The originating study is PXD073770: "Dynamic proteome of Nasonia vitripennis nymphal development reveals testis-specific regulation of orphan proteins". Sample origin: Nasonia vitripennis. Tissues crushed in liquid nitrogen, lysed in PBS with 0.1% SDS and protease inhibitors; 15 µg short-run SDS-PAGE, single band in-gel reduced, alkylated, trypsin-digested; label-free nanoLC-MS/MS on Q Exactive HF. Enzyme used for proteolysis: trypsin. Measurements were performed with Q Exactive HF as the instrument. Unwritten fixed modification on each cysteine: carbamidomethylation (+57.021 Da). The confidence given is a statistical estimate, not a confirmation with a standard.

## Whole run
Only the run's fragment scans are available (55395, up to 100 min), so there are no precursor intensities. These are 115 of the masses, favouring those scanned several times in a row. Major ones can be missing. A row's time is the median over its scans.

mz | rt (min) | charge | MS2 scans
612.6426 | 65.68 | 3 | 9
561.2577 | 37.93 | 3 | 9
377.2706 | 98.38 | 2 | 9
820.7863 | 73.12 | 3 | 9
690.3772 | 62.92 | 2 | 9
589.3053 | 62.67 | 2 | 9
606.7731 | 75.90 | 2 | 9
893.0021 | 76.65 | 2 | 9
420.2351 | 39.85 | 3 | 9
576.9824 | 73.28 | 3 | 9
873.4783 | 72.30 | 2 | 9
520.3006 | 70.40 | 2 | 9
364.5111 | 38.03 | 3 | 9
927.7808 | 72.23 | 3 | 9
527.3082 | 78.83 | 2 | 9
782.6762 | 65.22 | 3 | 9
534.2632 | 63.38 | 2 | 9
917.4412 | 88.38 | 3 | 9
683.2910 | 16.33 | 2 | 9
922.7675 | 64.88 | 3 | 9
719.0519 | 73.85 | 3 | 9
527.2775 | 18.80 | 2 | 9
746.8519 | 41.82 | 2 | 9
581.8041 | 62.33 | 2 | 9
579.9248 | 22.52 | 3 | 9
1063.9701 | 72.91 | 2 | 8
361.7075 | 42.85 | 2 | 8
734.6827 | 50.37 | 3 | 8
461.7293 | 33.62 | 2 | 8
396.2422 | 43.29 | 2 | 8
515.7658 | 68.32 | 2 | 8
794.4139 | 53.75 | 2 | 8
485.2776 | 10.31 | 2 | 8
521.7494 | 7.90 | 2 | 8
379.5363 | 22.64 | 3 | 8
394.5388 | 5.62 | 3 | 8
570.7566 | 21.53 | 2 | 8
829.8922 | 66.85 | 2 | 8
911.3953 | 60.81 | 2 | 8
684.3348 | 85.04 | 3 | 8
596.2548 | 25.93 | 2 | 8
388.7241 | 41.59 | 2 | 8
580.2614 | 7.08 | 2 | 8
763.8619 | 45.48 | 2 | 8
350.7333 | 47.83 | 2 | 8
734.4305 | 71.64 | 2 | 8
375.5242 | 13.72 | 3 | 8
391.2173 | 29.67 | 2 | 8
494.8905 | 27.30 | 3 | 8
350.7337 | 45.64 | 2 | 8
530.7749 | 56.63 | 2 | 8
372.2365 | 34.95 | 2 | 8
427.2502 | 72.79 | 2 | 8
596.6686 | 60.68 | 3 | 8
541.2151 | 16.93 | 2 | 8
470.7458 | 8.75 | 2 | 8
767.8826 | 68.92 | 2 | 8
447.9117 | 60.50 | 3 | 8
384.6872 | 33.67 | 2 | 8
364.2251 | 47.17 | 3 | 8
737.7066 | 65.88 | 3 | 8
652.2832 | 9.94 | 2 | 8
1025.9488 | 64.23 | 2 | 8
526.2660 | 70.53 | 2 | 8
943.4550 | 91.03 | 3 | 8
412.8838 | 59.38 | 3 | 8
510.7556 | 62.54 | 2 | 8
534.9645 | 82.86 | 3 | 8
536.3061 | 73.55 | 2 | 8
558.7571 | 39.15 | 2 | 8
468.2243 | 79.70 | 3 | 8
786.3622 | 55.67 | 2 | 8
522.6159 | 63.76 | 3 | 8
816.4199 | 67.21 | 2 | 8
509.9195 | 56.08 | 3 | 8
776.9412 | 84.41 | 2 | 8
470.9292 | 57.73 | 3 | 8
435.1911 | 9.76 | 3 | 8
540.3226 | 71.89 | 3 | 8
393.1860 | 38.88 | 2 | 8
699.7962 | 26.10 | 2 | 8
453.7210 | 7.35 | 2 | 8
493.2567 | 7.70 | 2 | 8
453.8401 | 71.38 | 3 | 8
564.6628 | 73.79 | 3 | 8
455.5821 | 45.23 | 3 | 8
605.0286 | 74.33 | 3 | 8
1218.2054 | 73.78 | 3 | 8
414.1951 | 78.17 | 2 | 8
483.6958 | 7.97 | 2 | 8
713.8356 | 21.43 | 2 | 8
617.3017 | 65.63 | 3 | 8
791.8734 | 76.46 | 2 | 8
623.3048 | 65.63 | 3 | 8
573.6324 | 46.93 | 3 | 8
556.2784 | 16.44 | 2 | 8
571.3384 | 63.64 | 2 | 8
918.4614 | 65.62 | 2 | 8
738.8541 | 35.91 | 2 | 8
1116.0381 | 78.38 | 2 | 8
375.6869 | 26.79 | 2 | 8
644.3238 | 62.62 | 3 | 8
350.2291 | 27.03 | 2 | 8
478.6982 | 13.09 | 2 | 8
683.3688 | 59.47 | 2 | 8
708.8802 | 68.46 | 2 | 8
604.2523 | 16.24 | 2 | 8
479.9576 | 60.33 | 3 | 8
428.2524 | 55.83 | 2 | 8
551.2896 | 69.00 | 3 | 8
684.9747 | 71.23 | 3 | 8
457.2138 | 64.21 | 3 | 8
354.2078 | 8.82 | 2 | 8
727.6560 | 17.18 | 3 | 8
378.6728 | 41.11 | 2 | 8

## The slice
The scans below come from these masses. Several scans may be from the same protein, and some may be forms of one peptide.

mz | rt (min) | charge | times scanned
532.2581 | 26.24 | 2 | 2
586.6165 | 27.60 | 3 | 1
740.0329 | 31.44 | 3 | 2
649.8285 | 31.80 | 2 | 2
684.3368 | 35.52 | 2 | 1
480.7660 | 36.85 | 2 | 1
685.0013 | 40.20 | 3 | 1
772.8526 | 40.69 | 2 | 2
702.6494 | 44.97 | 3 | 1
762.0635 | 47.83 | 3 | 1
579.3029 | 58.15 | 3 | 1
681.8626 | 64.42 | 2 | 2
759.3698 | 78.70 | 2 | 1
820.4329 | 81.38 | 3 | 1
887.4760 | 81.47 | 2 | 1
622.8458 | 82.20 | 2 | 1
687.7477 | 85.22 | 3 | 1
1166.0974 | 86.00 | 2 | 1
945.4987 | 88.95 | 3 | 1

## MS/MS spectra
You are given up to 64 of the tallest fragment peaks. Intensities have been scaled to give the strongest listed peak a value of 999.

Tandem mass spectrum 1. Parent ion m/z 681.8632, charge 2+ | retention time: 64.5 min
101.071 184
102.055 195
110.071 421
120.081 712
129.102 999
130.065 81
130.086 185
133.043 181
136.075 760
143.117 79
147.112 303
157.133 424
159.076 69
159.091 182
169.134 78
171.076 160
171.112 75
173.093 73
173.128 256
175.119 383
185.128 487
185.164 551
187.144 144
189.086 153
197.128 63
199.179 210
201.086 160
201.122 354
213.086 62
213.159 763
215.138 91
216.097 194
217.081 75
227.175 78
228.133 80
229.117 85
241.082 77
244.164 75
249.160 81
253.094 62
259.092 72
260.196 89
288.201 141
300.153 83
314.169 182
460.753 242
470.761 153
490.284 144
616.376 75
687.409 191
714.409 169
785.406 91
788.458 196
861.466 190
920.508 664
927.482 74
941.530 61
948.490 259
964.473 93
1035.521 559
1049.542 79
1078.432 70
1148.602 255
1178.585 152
Proposed peptide: LAEEPSFVTELK (confidence 0.99)
Labelled peaks: 102.055 = immonium E | 120.081 = immonium F | 129.102 = y1-H2O | 130.086 = y1-NH3 | 147.112 = y1 | 157.133 = a2 | 185.128 = b2 | 260.196 = y2 | 314.169 = b3 | 460.753 = y8²⁺ | 490.284 = y4 | 920.508 = y8 | 1049.542 = y9 | 1178.585 = y10
Likely interfering peptide: VLLSCTATNILR (2+), giving 175.119 = y1 | 213.159 = b2 | 288.201 = y2 | 616.376 = y5 | 687.409 = y6 | 788.458 = y7 | 948.490 = y8 | 1035.521 = y9 | 1148.602 = y10

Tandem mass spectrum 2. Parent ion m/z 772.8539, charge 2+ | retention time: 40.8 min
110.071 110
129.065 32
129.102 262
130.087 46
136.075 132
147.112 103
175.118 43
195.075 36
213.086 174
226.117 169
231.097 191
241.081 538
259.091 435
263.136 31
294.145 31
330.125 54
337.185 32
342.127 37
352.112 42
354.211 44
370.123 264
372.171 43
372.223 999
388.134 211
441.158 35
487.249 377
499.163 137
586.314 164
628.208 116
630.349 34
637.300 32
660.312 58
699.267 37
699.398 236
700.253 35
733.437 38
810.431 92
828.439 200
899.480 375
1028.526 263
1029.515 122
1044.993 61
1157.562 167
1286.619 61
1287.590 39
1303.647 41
Proposed peptide: EEEEEAELVDPQK (confidence 0.99)
Labelled peaks: 129.102 = y1-H2O | 130.087 = y1-NH3 | 147.112 = y1 | 213.086 = internal-DP | 226.117 = internal-PQ | 231.097 = a2 | 241.081 = b2-H2O | 259.091 = b2 | 354.211 = y3-H2O | 370.123 = b3-H2O | 372.223 = y3 | 388.134 = b3 | 487.249 = y4 | 499.163 = b4-H2O | 586.314 = y5 | 628.208 = b5-H2O | 699.398 = y6 | 810.431 = y7-H2O | 828.439 = y7 | 899.480 = y8 | 1028.526 = y9 | 1157.562 = y10

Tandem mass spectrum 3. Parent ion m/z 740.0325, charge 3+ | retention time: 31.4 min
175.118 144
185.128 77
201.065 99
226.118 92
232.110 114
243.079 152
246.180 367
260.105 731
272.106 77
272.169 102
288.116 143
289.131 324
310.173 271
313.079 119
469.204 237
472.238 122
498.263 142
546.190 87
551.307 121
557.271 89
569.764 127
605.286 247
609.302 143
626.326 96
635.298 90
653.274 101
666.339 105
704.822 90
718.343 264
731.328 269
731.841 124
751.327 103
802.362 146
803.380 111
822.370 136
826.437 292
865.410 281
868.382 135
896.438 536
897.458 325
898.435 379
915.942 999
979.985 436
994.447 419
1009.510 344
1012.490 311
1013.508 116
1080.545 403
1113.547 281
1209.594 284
Proposed peptide: VCKPQTSAHEAITEDQLYK (confidence 0.99)
Labelled peaks: 185.128 = internal-AI | 226.118 = internal-PQ | 232.110 = a2 | 260.105 = b2 | 289.131 = internal-CK | 310.173 = y2 | 551.307 = y4 | 569.764 = b10²⁺ | 605.286 = b11²⁺ | 666.339 = y5 | 803.380 = y14²⁺ | 896.438 = y7 | 915.942 = y16²⁺ | 979.985 = y17²⁺ | 1009.510 = y8 | 1080.545 = y9 | 1209.594 = y10

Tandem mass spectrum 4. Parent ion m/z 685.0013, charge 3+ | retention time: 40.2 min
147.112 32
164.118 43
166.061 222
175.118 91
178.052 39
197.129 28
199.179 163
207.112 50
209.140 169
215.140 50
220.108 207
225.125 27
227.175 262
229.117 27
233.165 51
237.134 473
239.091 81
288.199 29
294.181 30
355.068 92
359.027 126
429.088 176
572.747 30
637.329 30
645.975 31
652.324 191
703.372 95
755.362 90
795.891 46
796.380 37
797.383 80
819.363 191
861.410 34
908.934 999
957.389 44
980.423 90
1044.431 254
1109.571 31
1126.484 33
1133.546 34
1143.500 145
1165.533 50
Proposed peptide: VHPETSEPVRGPDGFCIR (confidence 0.90)
Labelled peaks: 175.118 = y1 | 197.129 = internal-PV | 209.140 = a2 | 237.134 = b2 | 288.199 = y2 | 637.329 = y11²⁺ | 652.324 = y5 | 795.891 = y14²⁺ | 908.934 = y16²⁺

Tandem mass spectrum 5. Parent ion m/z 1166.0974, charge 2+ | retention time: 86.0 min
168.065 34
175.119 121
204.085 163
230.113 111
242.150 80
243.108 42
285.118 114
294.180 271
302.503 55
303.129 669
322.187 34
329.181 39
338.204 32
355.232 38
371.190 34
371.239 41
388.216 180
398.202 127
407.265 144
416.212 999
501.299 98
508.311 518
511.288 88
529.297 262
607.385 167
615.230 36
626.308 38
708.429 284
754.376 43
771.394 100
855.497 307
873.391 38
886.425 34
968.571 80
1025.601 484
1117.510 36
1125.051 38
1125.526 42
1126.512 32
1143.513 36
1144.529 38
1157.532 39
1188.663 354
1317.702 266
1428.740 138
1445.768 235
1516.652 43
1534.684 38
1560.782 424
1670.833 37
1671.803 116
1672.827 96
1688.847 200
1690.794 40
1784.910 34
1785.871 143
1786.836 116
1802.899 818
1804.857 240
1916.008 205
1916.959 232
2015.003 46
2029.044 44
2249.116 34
Proposed peptide: SSQLINQDQEYGLFTVTLFK (confidence 0.99)
Labelled peaks: 242.150 = internal-QL | 243.108 = internal-NQ | 285.118 = b3-H2O | 294.180 = y2 | 303.129 = b3 | 329.181 = internal-SQL | 355.232 = internal-QLI | 388.216 = a4 | 398.202 = b4-H2O | 407.265 = y3 | 416.212 = b4 | 501.299 = a5 | 508.311 = y4 | 511.288 = b5-H2O | 529.297 = b5 | 607.385 = y5 | 626.308 = b6-NH3 | 708.429 = y6 | 754.376 = b7-NH3 | 771.394 = b7 | 855.497 = y7 | 886.425 = b8 | 968.571 = y8 | 1025.601 = y9 | 1125.526 = b10-H2O | 1126.512 = b10-NH3 | 1143.513 = b10 | 1188.663 = y10 | 1317.702 = y11 | 1428.740 = y12-NH3 | 1445.768 = y12 | 1560.782 = y13 | 1670.833 = y14-H2O | 1671.803 = y14-NH3 | 1688.847 = y14 | 1784.910 = y15-H2O | 1785.871 = y15-NH3 | 1802.899 = y15 | 1916.008 = y16 | 2029.044 = y17

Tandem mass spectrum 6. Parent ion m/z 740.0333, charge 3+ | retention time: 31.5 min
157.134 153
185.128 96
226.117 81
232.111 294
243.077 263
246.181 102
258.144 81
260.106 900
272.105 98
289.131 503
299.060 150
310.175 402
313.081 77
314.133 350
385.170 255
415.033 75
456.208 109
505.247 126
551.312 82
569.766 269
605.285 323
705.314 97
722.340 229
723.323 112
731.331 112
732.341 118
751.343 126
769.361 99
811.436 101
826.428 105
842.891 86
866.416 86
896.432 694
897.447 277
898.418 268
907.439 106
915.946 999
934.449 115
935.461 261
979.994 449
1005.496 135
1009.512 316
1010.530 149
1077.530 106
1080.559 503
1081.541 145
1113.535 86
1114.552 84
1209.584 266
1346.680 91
The same precursor as scan 3 and at about the same time. The peaks in common include scan 3's b11²⁺, y2, y4, y7, y8, y9, y16²⁺ and y17²⁺.
Proposed peptide: VCKPQTSAHEAITEDQLYK (confidence 0.99)
Labelled peaks: 157.134 = internal-AI-CO | 185.128 = internal-AI | 226.117 = internal-PQ | 232.111 = a2 | 260.106 = b2 | 289.131 = internal-CK | 310.175 = y2 | 505.247 = b9²⁺ | 551.312 = y4 | 569.766 = b10²⁺ | 605.285 = b11²⁺ | 896.432 = y7 | 898.418 = b16²⁺ | 907.439 = y16-NH3²⁺ | 915.946 = y16²⁺ | 979.994 = y17²⁺ | 1009.512 = y8 | 1080.559 = y9 | 1209.584 = b11 | 1346.680 = y11

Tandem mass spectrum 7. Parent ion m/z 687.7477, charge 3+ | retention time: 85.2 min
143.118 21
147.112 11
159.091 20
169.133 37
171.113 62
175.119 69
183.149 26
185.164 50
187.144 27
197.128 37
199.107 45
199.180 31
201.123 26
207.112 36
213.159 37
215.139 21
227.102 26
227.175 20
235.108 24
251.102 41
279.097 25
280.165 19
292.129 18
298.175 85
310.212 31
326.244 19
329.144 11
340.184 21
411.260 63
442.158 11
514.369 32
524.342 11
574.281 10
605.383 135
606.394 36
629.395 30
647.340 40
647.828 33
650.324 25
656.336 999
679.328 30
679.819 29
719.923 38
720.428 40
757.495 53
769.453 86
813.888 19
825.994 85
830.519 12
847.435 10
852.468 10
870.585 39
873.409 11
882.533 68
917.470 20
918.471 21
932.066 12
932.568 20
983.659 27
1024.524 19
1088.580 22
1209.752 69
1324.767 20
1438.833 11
Proposed peptide: TPVLIVNDPELIKDILIR (confidence 0.99)
Labelled peaks: 171.113 = a2 | 175.119 = y1 | 199.107 = b2 | 280.165 = b3-H2O | 298.175 = b3 | 310.212 = internal-PVL | 326.244 = internal-VLI | 329.144 = internal-VND | 340.184 = internal-PEL | 411.260 = b4 | 514.369 = y4 | 524.342 = b5 | 605.383 = y10²⁺ | 629.395 = y5 | 719.923 = y12²⁺ | 720.428 = b7-NH3 | 757.495 = y6 | 769.453 = y13²⁺ | 825.994 = y14²⁺ | 852.468 = b8 | 870.585 = y7 | 882.533 = y15²⁺ | 932.066 = y16²⁺ | 932.568 = y16²⁺ isotope | 983.659 = y8 | 1209.752 = y10 | 1324.767 = y11 | 1438.833 = y12

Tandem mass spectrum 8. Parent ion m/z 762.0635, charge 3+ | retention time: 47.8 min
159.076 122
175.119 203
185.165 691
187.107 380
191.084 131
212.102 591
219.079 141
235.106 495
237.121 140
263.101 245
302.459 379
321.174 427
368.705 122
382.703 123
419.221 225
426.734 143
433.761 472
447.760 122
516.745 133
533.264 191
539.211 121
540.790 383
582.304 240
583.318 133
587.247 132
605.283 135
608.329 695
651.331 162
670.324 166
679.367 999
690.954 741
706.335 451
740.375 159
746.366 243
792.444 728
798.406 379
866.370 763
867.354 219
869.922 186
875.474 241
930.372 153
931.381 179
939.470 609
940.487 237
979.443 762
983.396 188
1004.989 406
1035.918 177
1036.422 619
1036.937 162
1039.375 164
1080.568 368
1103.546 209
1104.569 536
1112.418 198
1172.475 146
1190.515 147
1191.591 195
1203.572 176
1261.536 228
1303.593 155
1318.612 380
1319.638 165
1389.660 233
Proposed peptide: no peptide assigned

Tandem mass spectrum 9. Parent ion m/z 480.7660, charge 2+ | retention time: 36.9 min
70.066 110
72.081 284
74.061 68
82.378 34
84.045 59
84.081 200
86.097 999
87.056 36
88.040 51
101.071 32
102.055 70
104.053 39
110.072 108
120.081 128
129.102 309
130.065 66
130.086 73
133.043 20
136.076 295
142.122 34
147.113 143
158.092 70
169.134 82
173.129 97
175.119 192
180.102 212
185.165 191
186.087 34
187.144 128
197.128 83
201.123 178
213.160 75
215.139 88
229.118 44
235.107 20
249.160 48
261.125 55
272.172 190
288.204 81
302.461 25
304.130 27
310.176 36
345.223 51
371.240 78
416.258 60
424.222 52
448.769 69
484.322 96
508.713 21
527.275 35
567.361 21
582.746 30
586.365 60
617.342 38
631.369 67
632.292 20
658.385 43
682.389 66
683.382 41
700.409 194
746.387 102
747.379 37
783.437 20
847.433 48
Proposed peptide: LTDM(ox)IVPR (confidence 0.90)
Labelled peaks: 70.066 = immonium P | 72.081 = immonium V | 74.061 = immonium T | 86.097 = immonium L/I | 88.040 = immonium D | 104.053 = immonium M | 158.092 = y1-NH3 | 175.119 = y1 | 185.165 = internal-IV-CO | 187.144 = a2 | 197.128 = b2-H2O | 213.160 = internal-IV | 215.139 = b2 | 261.125 = internal-M(ox)I | 272.172 = y2 | 371.240 = y3 | 424.222 = y7²⁺ | 484.322 = y4 | 567.361 = y5-CH4SO | 682.389 = y6-CH4SO | 746.387 = y6 | 783.437 = y7-CH4SO | 847.433 = y7

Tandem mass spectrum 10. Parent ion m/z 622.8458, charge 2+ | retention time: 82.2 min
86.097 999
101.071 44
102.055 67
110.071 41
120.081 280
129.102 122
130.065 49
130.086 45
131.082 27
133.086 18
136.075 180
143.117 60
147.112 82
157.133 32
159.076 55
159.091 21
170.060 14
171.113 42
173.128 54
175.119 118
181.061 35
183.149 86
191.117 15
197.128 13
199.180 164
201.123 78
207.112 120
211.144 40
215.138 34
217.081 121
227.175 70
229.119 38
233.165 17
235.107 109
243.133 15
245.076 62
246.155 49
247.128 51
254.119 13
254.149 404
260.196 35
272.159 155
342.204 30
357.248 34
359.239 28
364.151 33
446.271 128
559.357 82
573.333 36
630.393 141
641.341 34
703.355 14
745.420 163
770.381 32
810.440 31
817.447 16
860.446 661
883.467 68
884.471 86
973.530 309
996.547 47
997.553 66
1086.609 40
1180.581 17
Proposed peptide: ASLIDDALSIAR (confidence 0.99)
Labelled peaks: 86.097 = immonium L/I | 131.082 = a2 | 159.076 = b2 | 173.128 = internal-SL-CO | 175.119 = y1 | 199.180 = internal-LI-CO | 201.123 = internal-SL | 227.175 = internal-LI | 229.119 = internal-ID | 246.155 = y2 | 254.149 = b3-H2O | 272.159 = b3 | 342.204 = internal-LID | 359.239 = y3 | 446.271 = y4 | 559.357 = y5 | 630.393 = y6 | 745.420 = y7 | 860.446 = y8 | 973.530 = y9 | 1086.609 = y10

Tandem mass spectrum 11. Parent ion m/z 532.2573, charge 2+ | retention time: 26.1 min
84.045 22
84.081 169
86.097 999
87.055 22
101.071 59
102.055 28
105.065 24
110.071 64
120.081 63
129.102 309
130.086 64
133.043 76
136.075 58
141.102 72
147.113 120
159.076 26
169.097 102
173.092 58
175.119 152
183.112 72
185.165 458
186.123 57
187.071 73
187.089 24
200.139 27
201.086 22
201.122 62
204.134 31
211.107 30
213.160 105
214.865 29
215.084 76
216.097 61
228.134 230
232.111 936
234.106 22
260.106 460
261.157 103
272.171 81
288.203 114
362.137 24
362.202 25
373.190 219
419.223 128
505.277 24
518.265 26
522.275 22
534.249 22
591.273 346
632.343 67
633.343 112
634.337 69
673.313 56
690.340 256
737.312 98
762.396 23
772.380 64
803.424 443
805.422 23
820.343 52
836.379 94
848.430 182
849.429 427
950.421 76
Proposed peptide: INVDM(ox)VDNK (confidence 0.99)
Labelled peaks: 84.081 = immonium K-NH3 | 86.097 = immonium L/I | 87.055 = immonium N | 129.102 = y1-H2O | 130.086 = y1-NH3 | 147.113 = y1 | 200.139 = a2 | 211.107 = b2-NH3 | 228.134 = b2 | 261.157 = y2 | 362.137 = internal-VDM(ox) | 673.313 = y6-CH4SO | 737.312 = y6 | 772.380 = y7-CH4SO | 836.379 = y7 | 950.421 = y8
Likely interfering peptide: CVLVGDGGTGK (2+), giving 204.134 = y2 | 260.106 = b2 | 362.202 = y4 | 373.190 = b3 | 419.223 = y5 | 534.249 = y6 | 591.273 = y7 | 690.340 = y8 | 803.424 = y9

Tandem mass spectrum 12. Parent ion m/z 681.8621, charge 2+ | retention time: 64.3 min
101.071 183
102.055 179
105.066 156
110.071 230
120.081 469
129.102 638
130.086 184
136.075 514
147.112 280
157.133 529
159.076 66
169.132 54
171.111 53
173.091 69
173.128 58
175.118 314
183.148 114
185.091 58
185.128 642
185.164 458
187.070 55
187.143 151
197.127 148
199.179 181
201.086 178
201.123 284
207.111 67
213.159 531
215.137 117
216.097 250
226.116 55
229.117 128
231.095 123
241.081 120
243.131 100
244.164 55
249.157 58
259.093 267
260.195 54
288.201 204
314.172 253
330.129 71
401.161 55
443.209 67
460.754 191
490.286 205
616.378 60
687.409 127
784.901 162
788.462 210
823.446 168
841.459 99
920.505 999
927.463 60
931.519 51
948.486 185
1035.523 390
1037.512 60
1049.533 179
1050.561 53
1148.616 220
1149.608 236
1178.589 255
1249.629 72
The same precursor as scan 1 and at about the same time. Shared peaks include that scan's b3, y1, y2, y4, y8, y8²⁺, y9 and y10.
Proposed peptide: LAEEPSFVTELK (confidence 0.99)
Labelled peaks: 102.055 = immonium E | 120.081 = immonium F | 129.102 = y1-H2O | 130.086 = y1-NH3 | 147.112 = y1 | 157.133 = a2 | 185.128 = b2 | 260.195 = y2 | 314.172 = b3 | 330.129 = internal-AEE | 443.209 = b4 | 460.754 = y8²⁺ | 490.286 = y4 | 823.446 = y7 | 920.505 = y8 | 1049.533 = y9 | 1178.589 = y10 | 1249.629 = y11
Likely interfering peptide: VLLSCTATNILR (2+), giving 175.118 = y1 | 213.159 = b2 | 288.201 = y2 | 616.378 = y5 | 687.409 = y6 | 788.462 = y7 | 948.486 = y8 | 1035.523 = y9

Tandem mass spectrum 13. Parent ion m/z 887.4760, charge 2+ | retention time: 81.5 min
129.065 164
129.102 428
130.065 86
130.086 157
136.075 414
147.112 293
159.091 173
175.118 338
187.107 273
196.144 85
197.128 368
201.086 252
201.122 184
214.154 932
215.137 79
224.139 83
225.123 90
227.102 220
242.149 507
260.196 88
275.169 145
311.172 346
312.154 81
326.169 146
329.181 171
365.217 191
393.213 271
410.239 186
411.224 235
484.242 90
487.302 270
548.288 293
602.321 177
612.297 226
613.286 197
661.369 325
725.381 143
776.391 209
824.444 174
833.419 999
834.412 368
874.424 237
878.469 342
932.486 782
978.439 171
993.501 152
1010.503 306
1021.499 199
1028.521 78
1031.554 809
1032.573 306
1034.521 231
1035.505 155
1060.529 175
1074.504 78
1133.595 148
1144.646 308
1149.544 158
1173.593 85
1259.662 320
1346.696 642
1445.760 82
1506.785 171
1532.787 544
Proposed peptide: QISVSDIVVGDICQIK (confidence 0.99)
Labelled peaks: 129.102 = y1-H2O | 130.086 = y1-NH3 | 147.112 = y1 | 187.107 = internal-SV | 201.122 = internal-IS | 214.154 = a2 | 224.139 = b2-H2O | 225.123 = b2-NH3 | 242.149 = b2 | 260.196 = y2 | 311.172 = b3-H2O | 312.154 = b3-NH3 | 329.181 = b3 | 410.239 = b4-H2O | 411.224 = b4-NH3 | 548.288 = y4 | 612.297 = b6-H2O | 613.286 = b6-NH3 | 661.369 = y5 | 725.381 = b7-H2O | 776.391 = y6 | 824.444 = b8-H2O | 833.419 = y7 | 878.469 = precursor-H2O²⁺ | 932.486 = y8 | 1031.554 = y9 | 1144.646 = y10 | 1259.662 = y11 | 1346.696 = y12 | 1445.760 = y13 | 1532.787 = y14

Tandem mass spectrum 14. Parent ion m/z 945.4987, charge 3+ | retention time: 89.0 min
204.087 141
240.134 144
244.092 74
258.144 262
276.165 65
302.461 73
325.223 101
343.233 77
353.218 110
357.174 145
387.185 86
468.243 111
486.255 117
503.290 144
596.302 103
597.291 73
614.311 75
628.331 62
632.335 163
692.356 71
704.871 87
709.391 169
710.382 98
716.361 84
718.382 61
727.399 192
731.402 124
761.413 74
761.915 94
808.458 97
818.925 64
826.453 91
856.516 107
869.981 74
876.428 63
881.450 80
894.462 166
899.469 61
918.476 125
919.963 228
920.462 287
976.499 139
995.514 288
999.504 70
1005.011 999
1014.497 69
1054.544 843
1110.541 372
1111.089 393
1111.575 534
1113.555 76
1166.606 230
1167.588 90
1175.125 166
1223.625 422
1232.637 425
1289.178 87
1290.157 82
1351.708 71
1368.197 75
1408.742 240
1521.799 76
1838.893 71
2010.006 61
Proposed peptide: VGTLDQLVGLSDDLGKLDTYVEQVTR (confidence 0.99)
Labelled peaks: 240.134 = b3-H2O | 244.092 = internal-DQ | 258.144 = b3 | 276.165 = y2 | 353.218 = b4-H2O | 357.174 = internal-LDQ | 387.185 = internal-GTLD | 468.243 = b5-H2O | 486.255 = b5 | 503.290 = y4 | 596.302 = b6-H2O | 597.291 = b6-NH3 | 614.311 = b6 | 632.335 = y5 | 704.871 = y12²⁺ | 709.391 = b7-H2O | 710.382 = b7-NH3 | 727.399 = b7 | 731.402 = y6 | 761.413 = y13²⁺ | 761.915 = y13²⁺ isotope | 808.458 = b8-H2O | 818.925 = y14²⁺ | 826.453 = b8 | 876.428 = y15²⁺ | 894.462 = y7 | 919.963 = y16²⁺ | 920.462 = y16²⁺ isotope | 976.499 = y17²⁺ | 995.514 = y8 | 1005.011 = y18²⁺ | 1054.544 = y19²⁺ | 1110.541 = y9 | 1111.089 = y20²⁺ | 1166.606 = b22²⁺ | 1175.125 = y21²⁺ | 1223.625 = y10 | 1232.637 = y22²⁺ | 1289.178 = y23²⁺ | 1351.708 = y11 | 1368.197 = y25²⁺ | 1408.742 = y12 | 1521.799 = y13 | 1838.893 = y16

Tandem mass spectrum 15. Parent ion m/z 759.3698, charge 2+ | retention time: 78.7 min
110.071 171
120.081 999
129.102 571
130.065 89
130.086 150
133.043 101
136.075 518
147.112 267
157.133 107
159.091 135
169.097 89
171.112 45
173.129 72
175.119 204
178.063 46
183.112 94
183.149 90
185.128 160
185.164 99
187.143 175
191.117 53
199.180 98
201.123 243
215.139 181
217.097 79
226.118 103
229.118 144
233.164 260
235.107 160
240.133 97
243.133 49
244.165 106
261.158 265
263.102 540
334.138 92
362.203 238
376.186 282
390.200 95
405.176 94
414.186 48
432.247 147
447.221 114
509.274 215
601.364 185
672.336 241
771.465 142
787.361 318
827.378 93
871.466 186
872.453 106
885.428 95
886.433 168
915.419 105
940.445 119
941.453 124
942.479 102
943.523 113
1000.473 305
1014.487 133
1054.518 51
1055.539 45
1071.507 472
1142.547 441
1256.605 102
Proposed peptide: unknown

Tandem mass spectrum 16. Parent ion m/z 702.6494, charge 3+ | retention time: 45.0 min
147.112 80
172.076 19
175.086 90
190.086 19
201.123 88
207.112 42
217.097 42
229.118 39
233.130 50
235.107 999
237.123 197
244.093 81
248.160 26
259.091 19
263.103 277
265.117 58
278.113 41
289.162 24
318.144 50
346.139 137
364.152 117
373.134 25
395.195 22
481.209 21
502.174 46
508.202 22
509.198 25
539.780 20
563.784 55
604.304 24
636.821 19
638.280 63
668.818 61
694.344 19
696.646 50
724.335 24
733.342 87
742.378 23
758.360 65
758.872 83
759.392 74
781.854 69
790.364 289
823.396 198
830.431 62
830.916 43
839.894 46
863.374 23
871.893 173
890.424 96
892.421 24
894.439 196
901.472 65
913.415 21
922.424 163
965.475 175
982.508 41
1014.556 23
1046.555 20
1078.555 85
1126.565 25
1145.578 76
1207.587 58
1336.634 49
Proposed peptide: DFTYNEEELAAGKNEM(ox)TK (confidence 0.99)
Labelled peaks: 147.112 = y1 | 235.107 = a2 | 237.123 = internal-TY-CO | 244.093 = internal-NE | 248.160 = y2 | 259.091 = internal-EE | 263.103 = b2 | 265.117 = internal-TY | 278.113 = internal-YN | 346.139 = b3-H2O | 364.152 = b3 | 373.134 = internal-NEE | 395.195 = y3 | 502.174 = internal-NEEE | 508.202 = internal-TYNE | 509.198 = b4-H2O | 539.780 = y10²⁺ | 604.304 = y11²⁺ | 636.821 = y12-CH4SO²⁺ | 638.280 = y5 | 668.818 = y12²⁺ | 696.646 = precursor-H2O³⁺ | 724.335 = y13-H2O²⁺ | 733.342 = y13²⁺ | 781.854 = y14-NH3²⁺ | 790.364 = y14²⁺ | 823.396 = y7 | 830.431 = y8-CH4SO | 839.894 = y15-CH4SO²⁺ | 863.374 = y15-NH3²⁺ | 871.893 = y15²⁺ | 890.424 = y16-CH4SO²⁺ | 894.439 = y8 | 901.472 = y9-CH4SO | 913.415 = y16-H2O²⁺ | 922.424 = y16²⁺ | 965.475 = y9 | 1014.556 = y10-CH4SO | 1078.555 = y10 | 1207.587 = y11 | 1336.634 = y12

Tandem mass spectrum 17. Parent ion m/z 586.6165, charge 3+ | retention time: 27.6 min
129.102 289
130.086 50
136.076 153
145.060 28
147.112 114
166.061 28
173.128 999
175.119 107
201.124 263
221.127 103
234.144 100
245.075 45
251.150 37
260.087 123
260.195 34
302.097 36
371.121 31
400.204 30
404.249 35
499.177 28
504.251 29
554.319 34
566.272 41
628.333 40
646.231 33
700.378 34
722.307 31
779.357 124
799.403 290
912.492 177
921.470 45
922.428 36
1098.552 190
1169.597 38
Proposed peptide: SLSGDEAGEIGNSHAVSK (confidence 0.99)
Labelled peaks: 129.102 = y1-H2O | 130.086 = y1-NH3 | 145.060 = internal-SG | 147.112 = y1 | 173.128 = a2 | 201.124 = b2 | 234.144 = y2 | 245.075 = internal-DE | 260.087 = internal-SGD | 302.097 = internal-GDE | 400.204 = y8²⁺ | 404.249 = y4 | 628.333 = y6 | 779.357 = y16²⁺ | 799.403 = y8 | 912.492 = y9 | 1098.552 = y11 | 1169.597 = y12

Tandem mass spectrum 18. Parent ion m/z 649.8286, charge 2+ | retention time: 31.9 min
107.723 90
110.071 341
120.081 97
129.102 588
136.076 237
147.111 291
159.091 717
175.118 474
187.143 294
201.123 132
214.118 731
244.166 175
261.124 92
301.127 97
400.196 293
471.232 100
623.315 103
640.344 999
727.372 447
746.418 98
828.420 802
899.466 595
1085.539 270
Proposed peptide: VNWATSPGNQPK (confidence 0.99)
Labelled peaks: 129.102 = y1-H2O | 147.111 = y1 | 159.091 = immonium W | 214.118 = b2 | 244.166 = y2 | 301.127 = internal-NW | 400.196 = b3 | 471.232 = b4 | 623.315 = y6-NH3 | 640.344 = y6 | 727.372 = y7 | 828.420 = y8 | 899.466 = y9 | 1085.539 = y10

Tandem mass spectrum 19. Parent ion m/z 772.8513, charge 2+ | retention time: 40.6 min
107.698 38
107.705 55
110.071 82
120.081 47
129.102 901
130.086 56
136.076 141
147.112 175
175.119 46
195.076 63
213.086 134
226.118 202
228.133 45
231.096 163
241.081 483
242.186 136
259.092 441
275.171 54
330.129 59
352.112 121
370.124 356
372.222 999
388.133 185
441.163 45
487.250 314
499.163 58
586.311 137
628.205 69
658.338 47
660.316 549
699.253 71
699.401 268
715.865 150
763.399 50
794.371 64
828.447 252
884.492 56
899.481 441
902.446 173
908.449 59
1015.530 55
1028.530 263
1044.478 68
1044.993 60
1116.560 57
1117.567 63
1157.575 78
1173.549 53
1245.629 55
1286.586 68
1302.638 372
Same precursor as scan 2 and at about the same time. The peaks in common include that scan's y3, y4, y5, y6, y7, y8, y9 and y10.
Proposed peptide: EEEEEAELVDPQK (confidence 0.99)
Labelled peaks: 129.102 = y1-H2O | 130.086 = y1-NH3 | 147.112 = y1 | 213.086 = internal-DP | 226.118 = internal-PQ | 231.096 = a2 | 241.081 = b2-H2O | 259.092 = b2 | 275.171 = y2 | 330.129 = internal-EEA | 370.124 = b3-H2O | 372.222 = y3 | 388.133 = b3 | 487.250 = y4 | 499.163 = b4-H2O | 586.311 = y5 | 628.205 = b5-H2O | 699.253 = b6-H2O | 699.401 = y6 | 828.447 = y7 | 899.481 = y8 | 1028.530 = y9 | 1157.575 = y10

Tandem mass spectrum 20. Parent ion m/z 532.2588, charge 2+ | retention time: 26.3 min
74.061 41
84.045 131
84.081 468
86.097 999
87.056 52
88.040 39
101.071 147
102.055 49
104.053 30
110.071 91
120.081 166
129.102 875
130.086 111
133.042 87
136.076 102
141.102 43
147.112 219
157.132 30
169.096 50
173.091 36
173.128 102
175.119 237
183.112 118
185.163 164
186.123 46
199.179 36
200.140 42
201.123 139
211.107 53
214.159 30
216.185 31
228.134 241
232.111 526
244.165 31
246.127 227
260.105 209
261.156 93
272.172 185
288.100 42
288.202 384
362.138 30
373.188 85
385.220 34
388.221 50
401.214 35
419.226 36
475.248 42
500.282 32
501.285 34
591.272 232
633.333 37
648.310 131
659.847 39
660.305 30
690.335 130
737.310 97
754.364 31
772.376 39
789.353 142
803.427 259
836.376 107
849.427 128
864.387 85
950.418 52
The same precursor as scan 11 and at about the same time. Recurring here: that scan's b2, y1, y2, y6, y7 and y8.
Proposed peptide: INVDM(ox)VDNK (confidence 0.99)
Labelled peaks: 84.081 = immonium K-NH3 | 86.097 = immonium L/I | 87.056 = immonium N | 88.040 = immonium D | 104.053 = immonium M | 129.102 = y1-H2O | 130.086 = y1-NH3 | 147.112 = y1 | 200.140 = a2 | 211.107 = b2-NH3 | 228.134 = b2 | 261.156 = y2 | 362.138 = internal-VDM(ox) | 475.248 = y4 | 737.310 = y6 | 772.376 = y7-CH4SO | 836.376 = y7 | 950.418 = y8
Likely interfering peptide: CVLVGDGGTGK (2+), giving 260.105 = b2 | 373.188 = b3 | 419.226 = y5 | 591.272 = y7 | 690.335 = y8 | 803.427 = y9

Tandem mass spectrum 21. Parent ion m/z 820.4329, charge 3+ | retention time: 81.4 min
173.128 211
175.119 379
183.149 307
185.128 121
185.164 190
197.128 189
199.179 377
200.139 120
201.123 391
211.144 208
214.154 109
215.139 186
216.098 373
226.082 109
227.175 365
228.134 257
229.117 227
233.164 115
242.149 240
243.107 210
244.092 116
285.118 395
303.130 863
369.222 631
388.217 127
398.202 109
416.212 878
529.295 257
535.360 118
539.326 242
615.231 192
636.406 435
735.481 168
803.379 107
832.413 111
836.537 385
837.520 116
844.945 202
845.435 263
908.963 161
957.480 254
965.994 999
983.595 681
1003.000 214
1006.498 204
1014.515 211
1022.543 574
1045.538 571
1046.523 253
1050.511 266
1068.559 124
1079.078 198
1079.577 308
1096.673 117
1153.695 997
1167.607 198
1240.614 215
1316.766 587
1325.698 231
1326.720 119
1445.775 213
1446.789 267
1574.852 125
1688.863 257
Against scan 5, this peptide measures about 128.10 Da heavier. Recurring here: scan 5's b3, b4 and b5. Moved by the same mass: scan 5's y3 to 535.360 (y4 here), y4 to 636.406 (y5 here), y5 to 735.481 (y6 here), y6 to 836.537 (y7 here), y7 to 983.595 (y8 here).
Proposed peptide: SSQLINQDQEYGLFTVTLFKK (confidence 0.99)
Labelled peaks: 173.128 = internal-TV-CO | 197.128 = internal-TL-H2O | 199.179 = internal-LI-CO | 200.139 = internal-IN-CO | 201.123 = internal-TV | 214.154 = internal-QL-CO | 215.139 = internal-TL | 216.098 = internal-SQ | 227.175 = internal-LI | 228.134 = internal-IN | 242.149 = internal-QL | 243.107 = internal-NQ | 244.092 = internal-QD | 285.118 = b3-H2O | 303.130 = b3 | 388.217 = a4 | 398.202 = b4-H2O | 416.212 = b4 | 529.295 = b5 | 535.360 = y4 | 636.406 = y5 | 735.481 = y6 | 836.537 = y7 | 844.945 = y14²⁺ | 908.963 = y15²⁺ | 957.480 = y16-NH3²⁺ | 965.994 = y16²⁺ | 983.595 = y8 | 1022.543 = y17²⁺ | 1079.078 = y18²⁺ | 1079.577 = y18²⁺ isotope | 1096.673 = y9 | 1153.695 = y10 | 1316.766 = y11 | 1445.775 = y12 | 1446.789 = y12 isotope | 1688.863 = y14

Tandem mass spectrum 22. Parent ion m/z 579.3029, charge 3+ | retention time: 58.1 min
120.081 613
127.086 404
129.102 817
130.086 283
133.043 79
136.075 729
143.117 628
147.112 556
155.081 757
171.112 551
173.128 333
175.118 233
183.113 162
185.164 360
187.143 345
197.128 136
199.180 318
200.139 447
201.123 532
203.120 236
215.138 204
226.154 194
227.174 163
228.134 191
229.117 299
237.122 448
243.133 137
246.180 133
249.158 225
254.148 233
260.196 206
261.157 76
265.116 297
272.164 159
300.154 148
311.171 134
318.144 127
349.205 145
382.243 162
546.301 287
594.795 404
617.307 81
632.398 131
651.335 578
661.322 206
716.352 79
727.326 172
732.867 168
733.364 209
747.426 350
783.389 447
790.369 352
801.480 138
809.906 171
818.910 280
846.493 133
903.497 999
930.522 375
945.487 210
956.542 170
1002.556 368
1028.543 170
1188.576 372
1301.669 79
Proposed peptide: VATYLGEVLEDQRDK (confidence 0.99)
Labelled peaks: 129.102 = y1-H2O | 130.086 = y1-NH3 | 136.075 = immonium Y | 143.117 = a2 | 147.112 = y1 | 171.112 = b2 | 254.148 = b3-H2O | 272.164 = b3 | 300.154 = internal-LGE | 546.301 = y4 | 594.795 = y10²⁺ | 651.335 = y11²⁺ | 661.322 = y5 | 716.352 = b7-H2O | 732.867 = y12²⁺ | 733.364 = y12²⁺ isotope | 783.389 = y13²⁺ | 790.369 = y6 | 809.906 = y14-H2O²⁺ | 818.910 = y14²⁺ | 1188.576 = y10 | 1301.669 = y11

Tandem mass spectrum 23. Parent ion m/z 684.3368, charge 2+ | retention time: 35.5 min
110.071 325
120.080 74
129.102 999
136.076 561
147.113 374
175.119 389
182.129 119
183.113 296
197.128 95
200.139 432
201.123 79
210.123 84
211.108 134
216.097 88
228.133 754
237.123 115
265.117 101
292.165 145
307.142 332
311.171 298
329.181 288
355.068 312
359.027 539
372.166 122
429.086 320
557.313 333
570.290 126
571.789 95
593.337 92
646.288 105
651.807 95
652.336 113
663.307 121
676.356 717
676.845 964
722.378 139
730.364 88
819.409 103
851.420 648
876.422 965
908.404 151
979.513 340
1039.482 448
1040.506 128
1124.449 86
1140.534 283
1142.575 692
Proposed peptide: LNTYGGVQEVCK (confidence 0.99)
Labelled peaks: 129.102 = y1-H2O | 136.076 = immonium Y | 147.113 = y1 | 200.139 = a2 | 210.123 = b2-H2O | 211.108 = b2-NH3 | 228.133 = b2 | 307.142 = y2 | 311.171 = b3-H2O | 329.181 = b3 | 646.288 = y5-NH3 | 663.307 = y5 | 819.409 = y7 | 876.422 = y8 | 1039.482 = y9 | 1140.534 = y10

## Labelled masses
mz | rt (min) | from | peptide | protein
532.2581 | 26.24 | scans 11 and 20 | INVDM(ox)VDNK | V-type proton ATPase subunit C (A0A7M7R131)
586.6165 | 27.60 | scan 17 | SLSGDEAGEIGNSHAVSK | a variant or close relative of Calcium-transporting ATPase (A0A7M7Q154)
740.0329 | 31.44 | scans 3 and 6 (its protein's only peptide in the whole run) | VCKPQTSAHEAITEDQLYK | CSN8/PSMD8/EIF3K domain-containing protein (A0A7M7LMC3) (rests on one peptide)
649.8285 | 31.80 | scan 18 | VNWATSPGNQPK | RRM domain-containing protein (A0A7M7T9T2)
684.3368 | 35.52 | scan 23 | LNTYGGVQEVCK | Calcium-transporting ATPase (A0A7M7Q154)
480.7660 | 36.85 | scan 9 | LTDM(ox)IVPR | V-type proton ATPase subunit C (A0A7M7R131)
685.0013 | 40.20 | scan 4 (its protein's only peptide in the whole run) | VHPETSEPVRGPDGFCIR | Very long-chain fatty acid transport protein (A0A7M7TCC7) (rests on one peptide)
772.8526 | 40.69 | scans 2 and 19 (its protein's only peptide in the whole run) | EEEEEAELVDPQK | Cytochrome b-c1 complex subunit 6 (A0A7M6UVF4) (rests on one peptide)
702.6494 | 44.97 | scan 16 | DFTYNEEELAAGKNEM(ox)TK | V-type proton ATPase subunit C (A0A7M7R131)
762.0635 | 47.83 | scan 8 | no label | -
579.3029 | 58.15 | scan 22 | VATYLGEVLEDQRDK | V-type proton ATPase subunit C (A0A7M7R131)
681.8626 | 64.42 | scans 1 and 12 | LAEEPSFVTELK | Aminopeptidase (A0A7M7G9M1)
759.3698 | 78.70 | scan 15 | no label | -
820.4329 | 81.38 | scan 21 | SSQLINQDQEYGLFTVTLFKK | V-type proton ATPase subunit C (A0A7M7R131)
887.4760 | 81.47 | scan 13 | QISVSDIVVGDICQIK | Calcium-transporting ATPase (A0A7M7Q154)
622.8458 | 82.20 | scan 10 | ASLIDDALSIAR | Aminopeptidase (A0A7M7G9M1)
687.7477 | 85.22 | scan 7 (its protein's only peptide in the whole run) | TPVLIVNDPELIKDILIR | Cytochrome P450 (A0A7M7QKU3) (rests on one peptide)
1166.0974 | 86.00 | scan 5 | SSQLINQDQEYGLFTVTLFK | V-type proton ATPase subunit C (A0A7M7R131)
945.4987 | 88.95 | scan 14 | VGTLDQLVGLSDDLGKLDTYVEQVTR | V-type proton ATPase subunit C (A0A7M7R131)

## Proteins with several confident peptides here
- Scans 1, 10 and 12: 2 peptides of Aminopeptidase (A0A7M7G9M1). These scans cover residues 198-209 and 728-739 of its 1031 residues.
- Scans 5, 9, 11, 14, 16, 20, 21 and 22: 7 peptides of V-type proton ATPase subunit C (A0A7M7R131). These scans cover residues 45-70, 72-86, 204-232, 250-267 and 379-387 of its 388 residues.
- Scans 13, 17 and 23: 3 peptides of Calcium-transporting ATPase (A0A7M7Q154) or of its close relatives.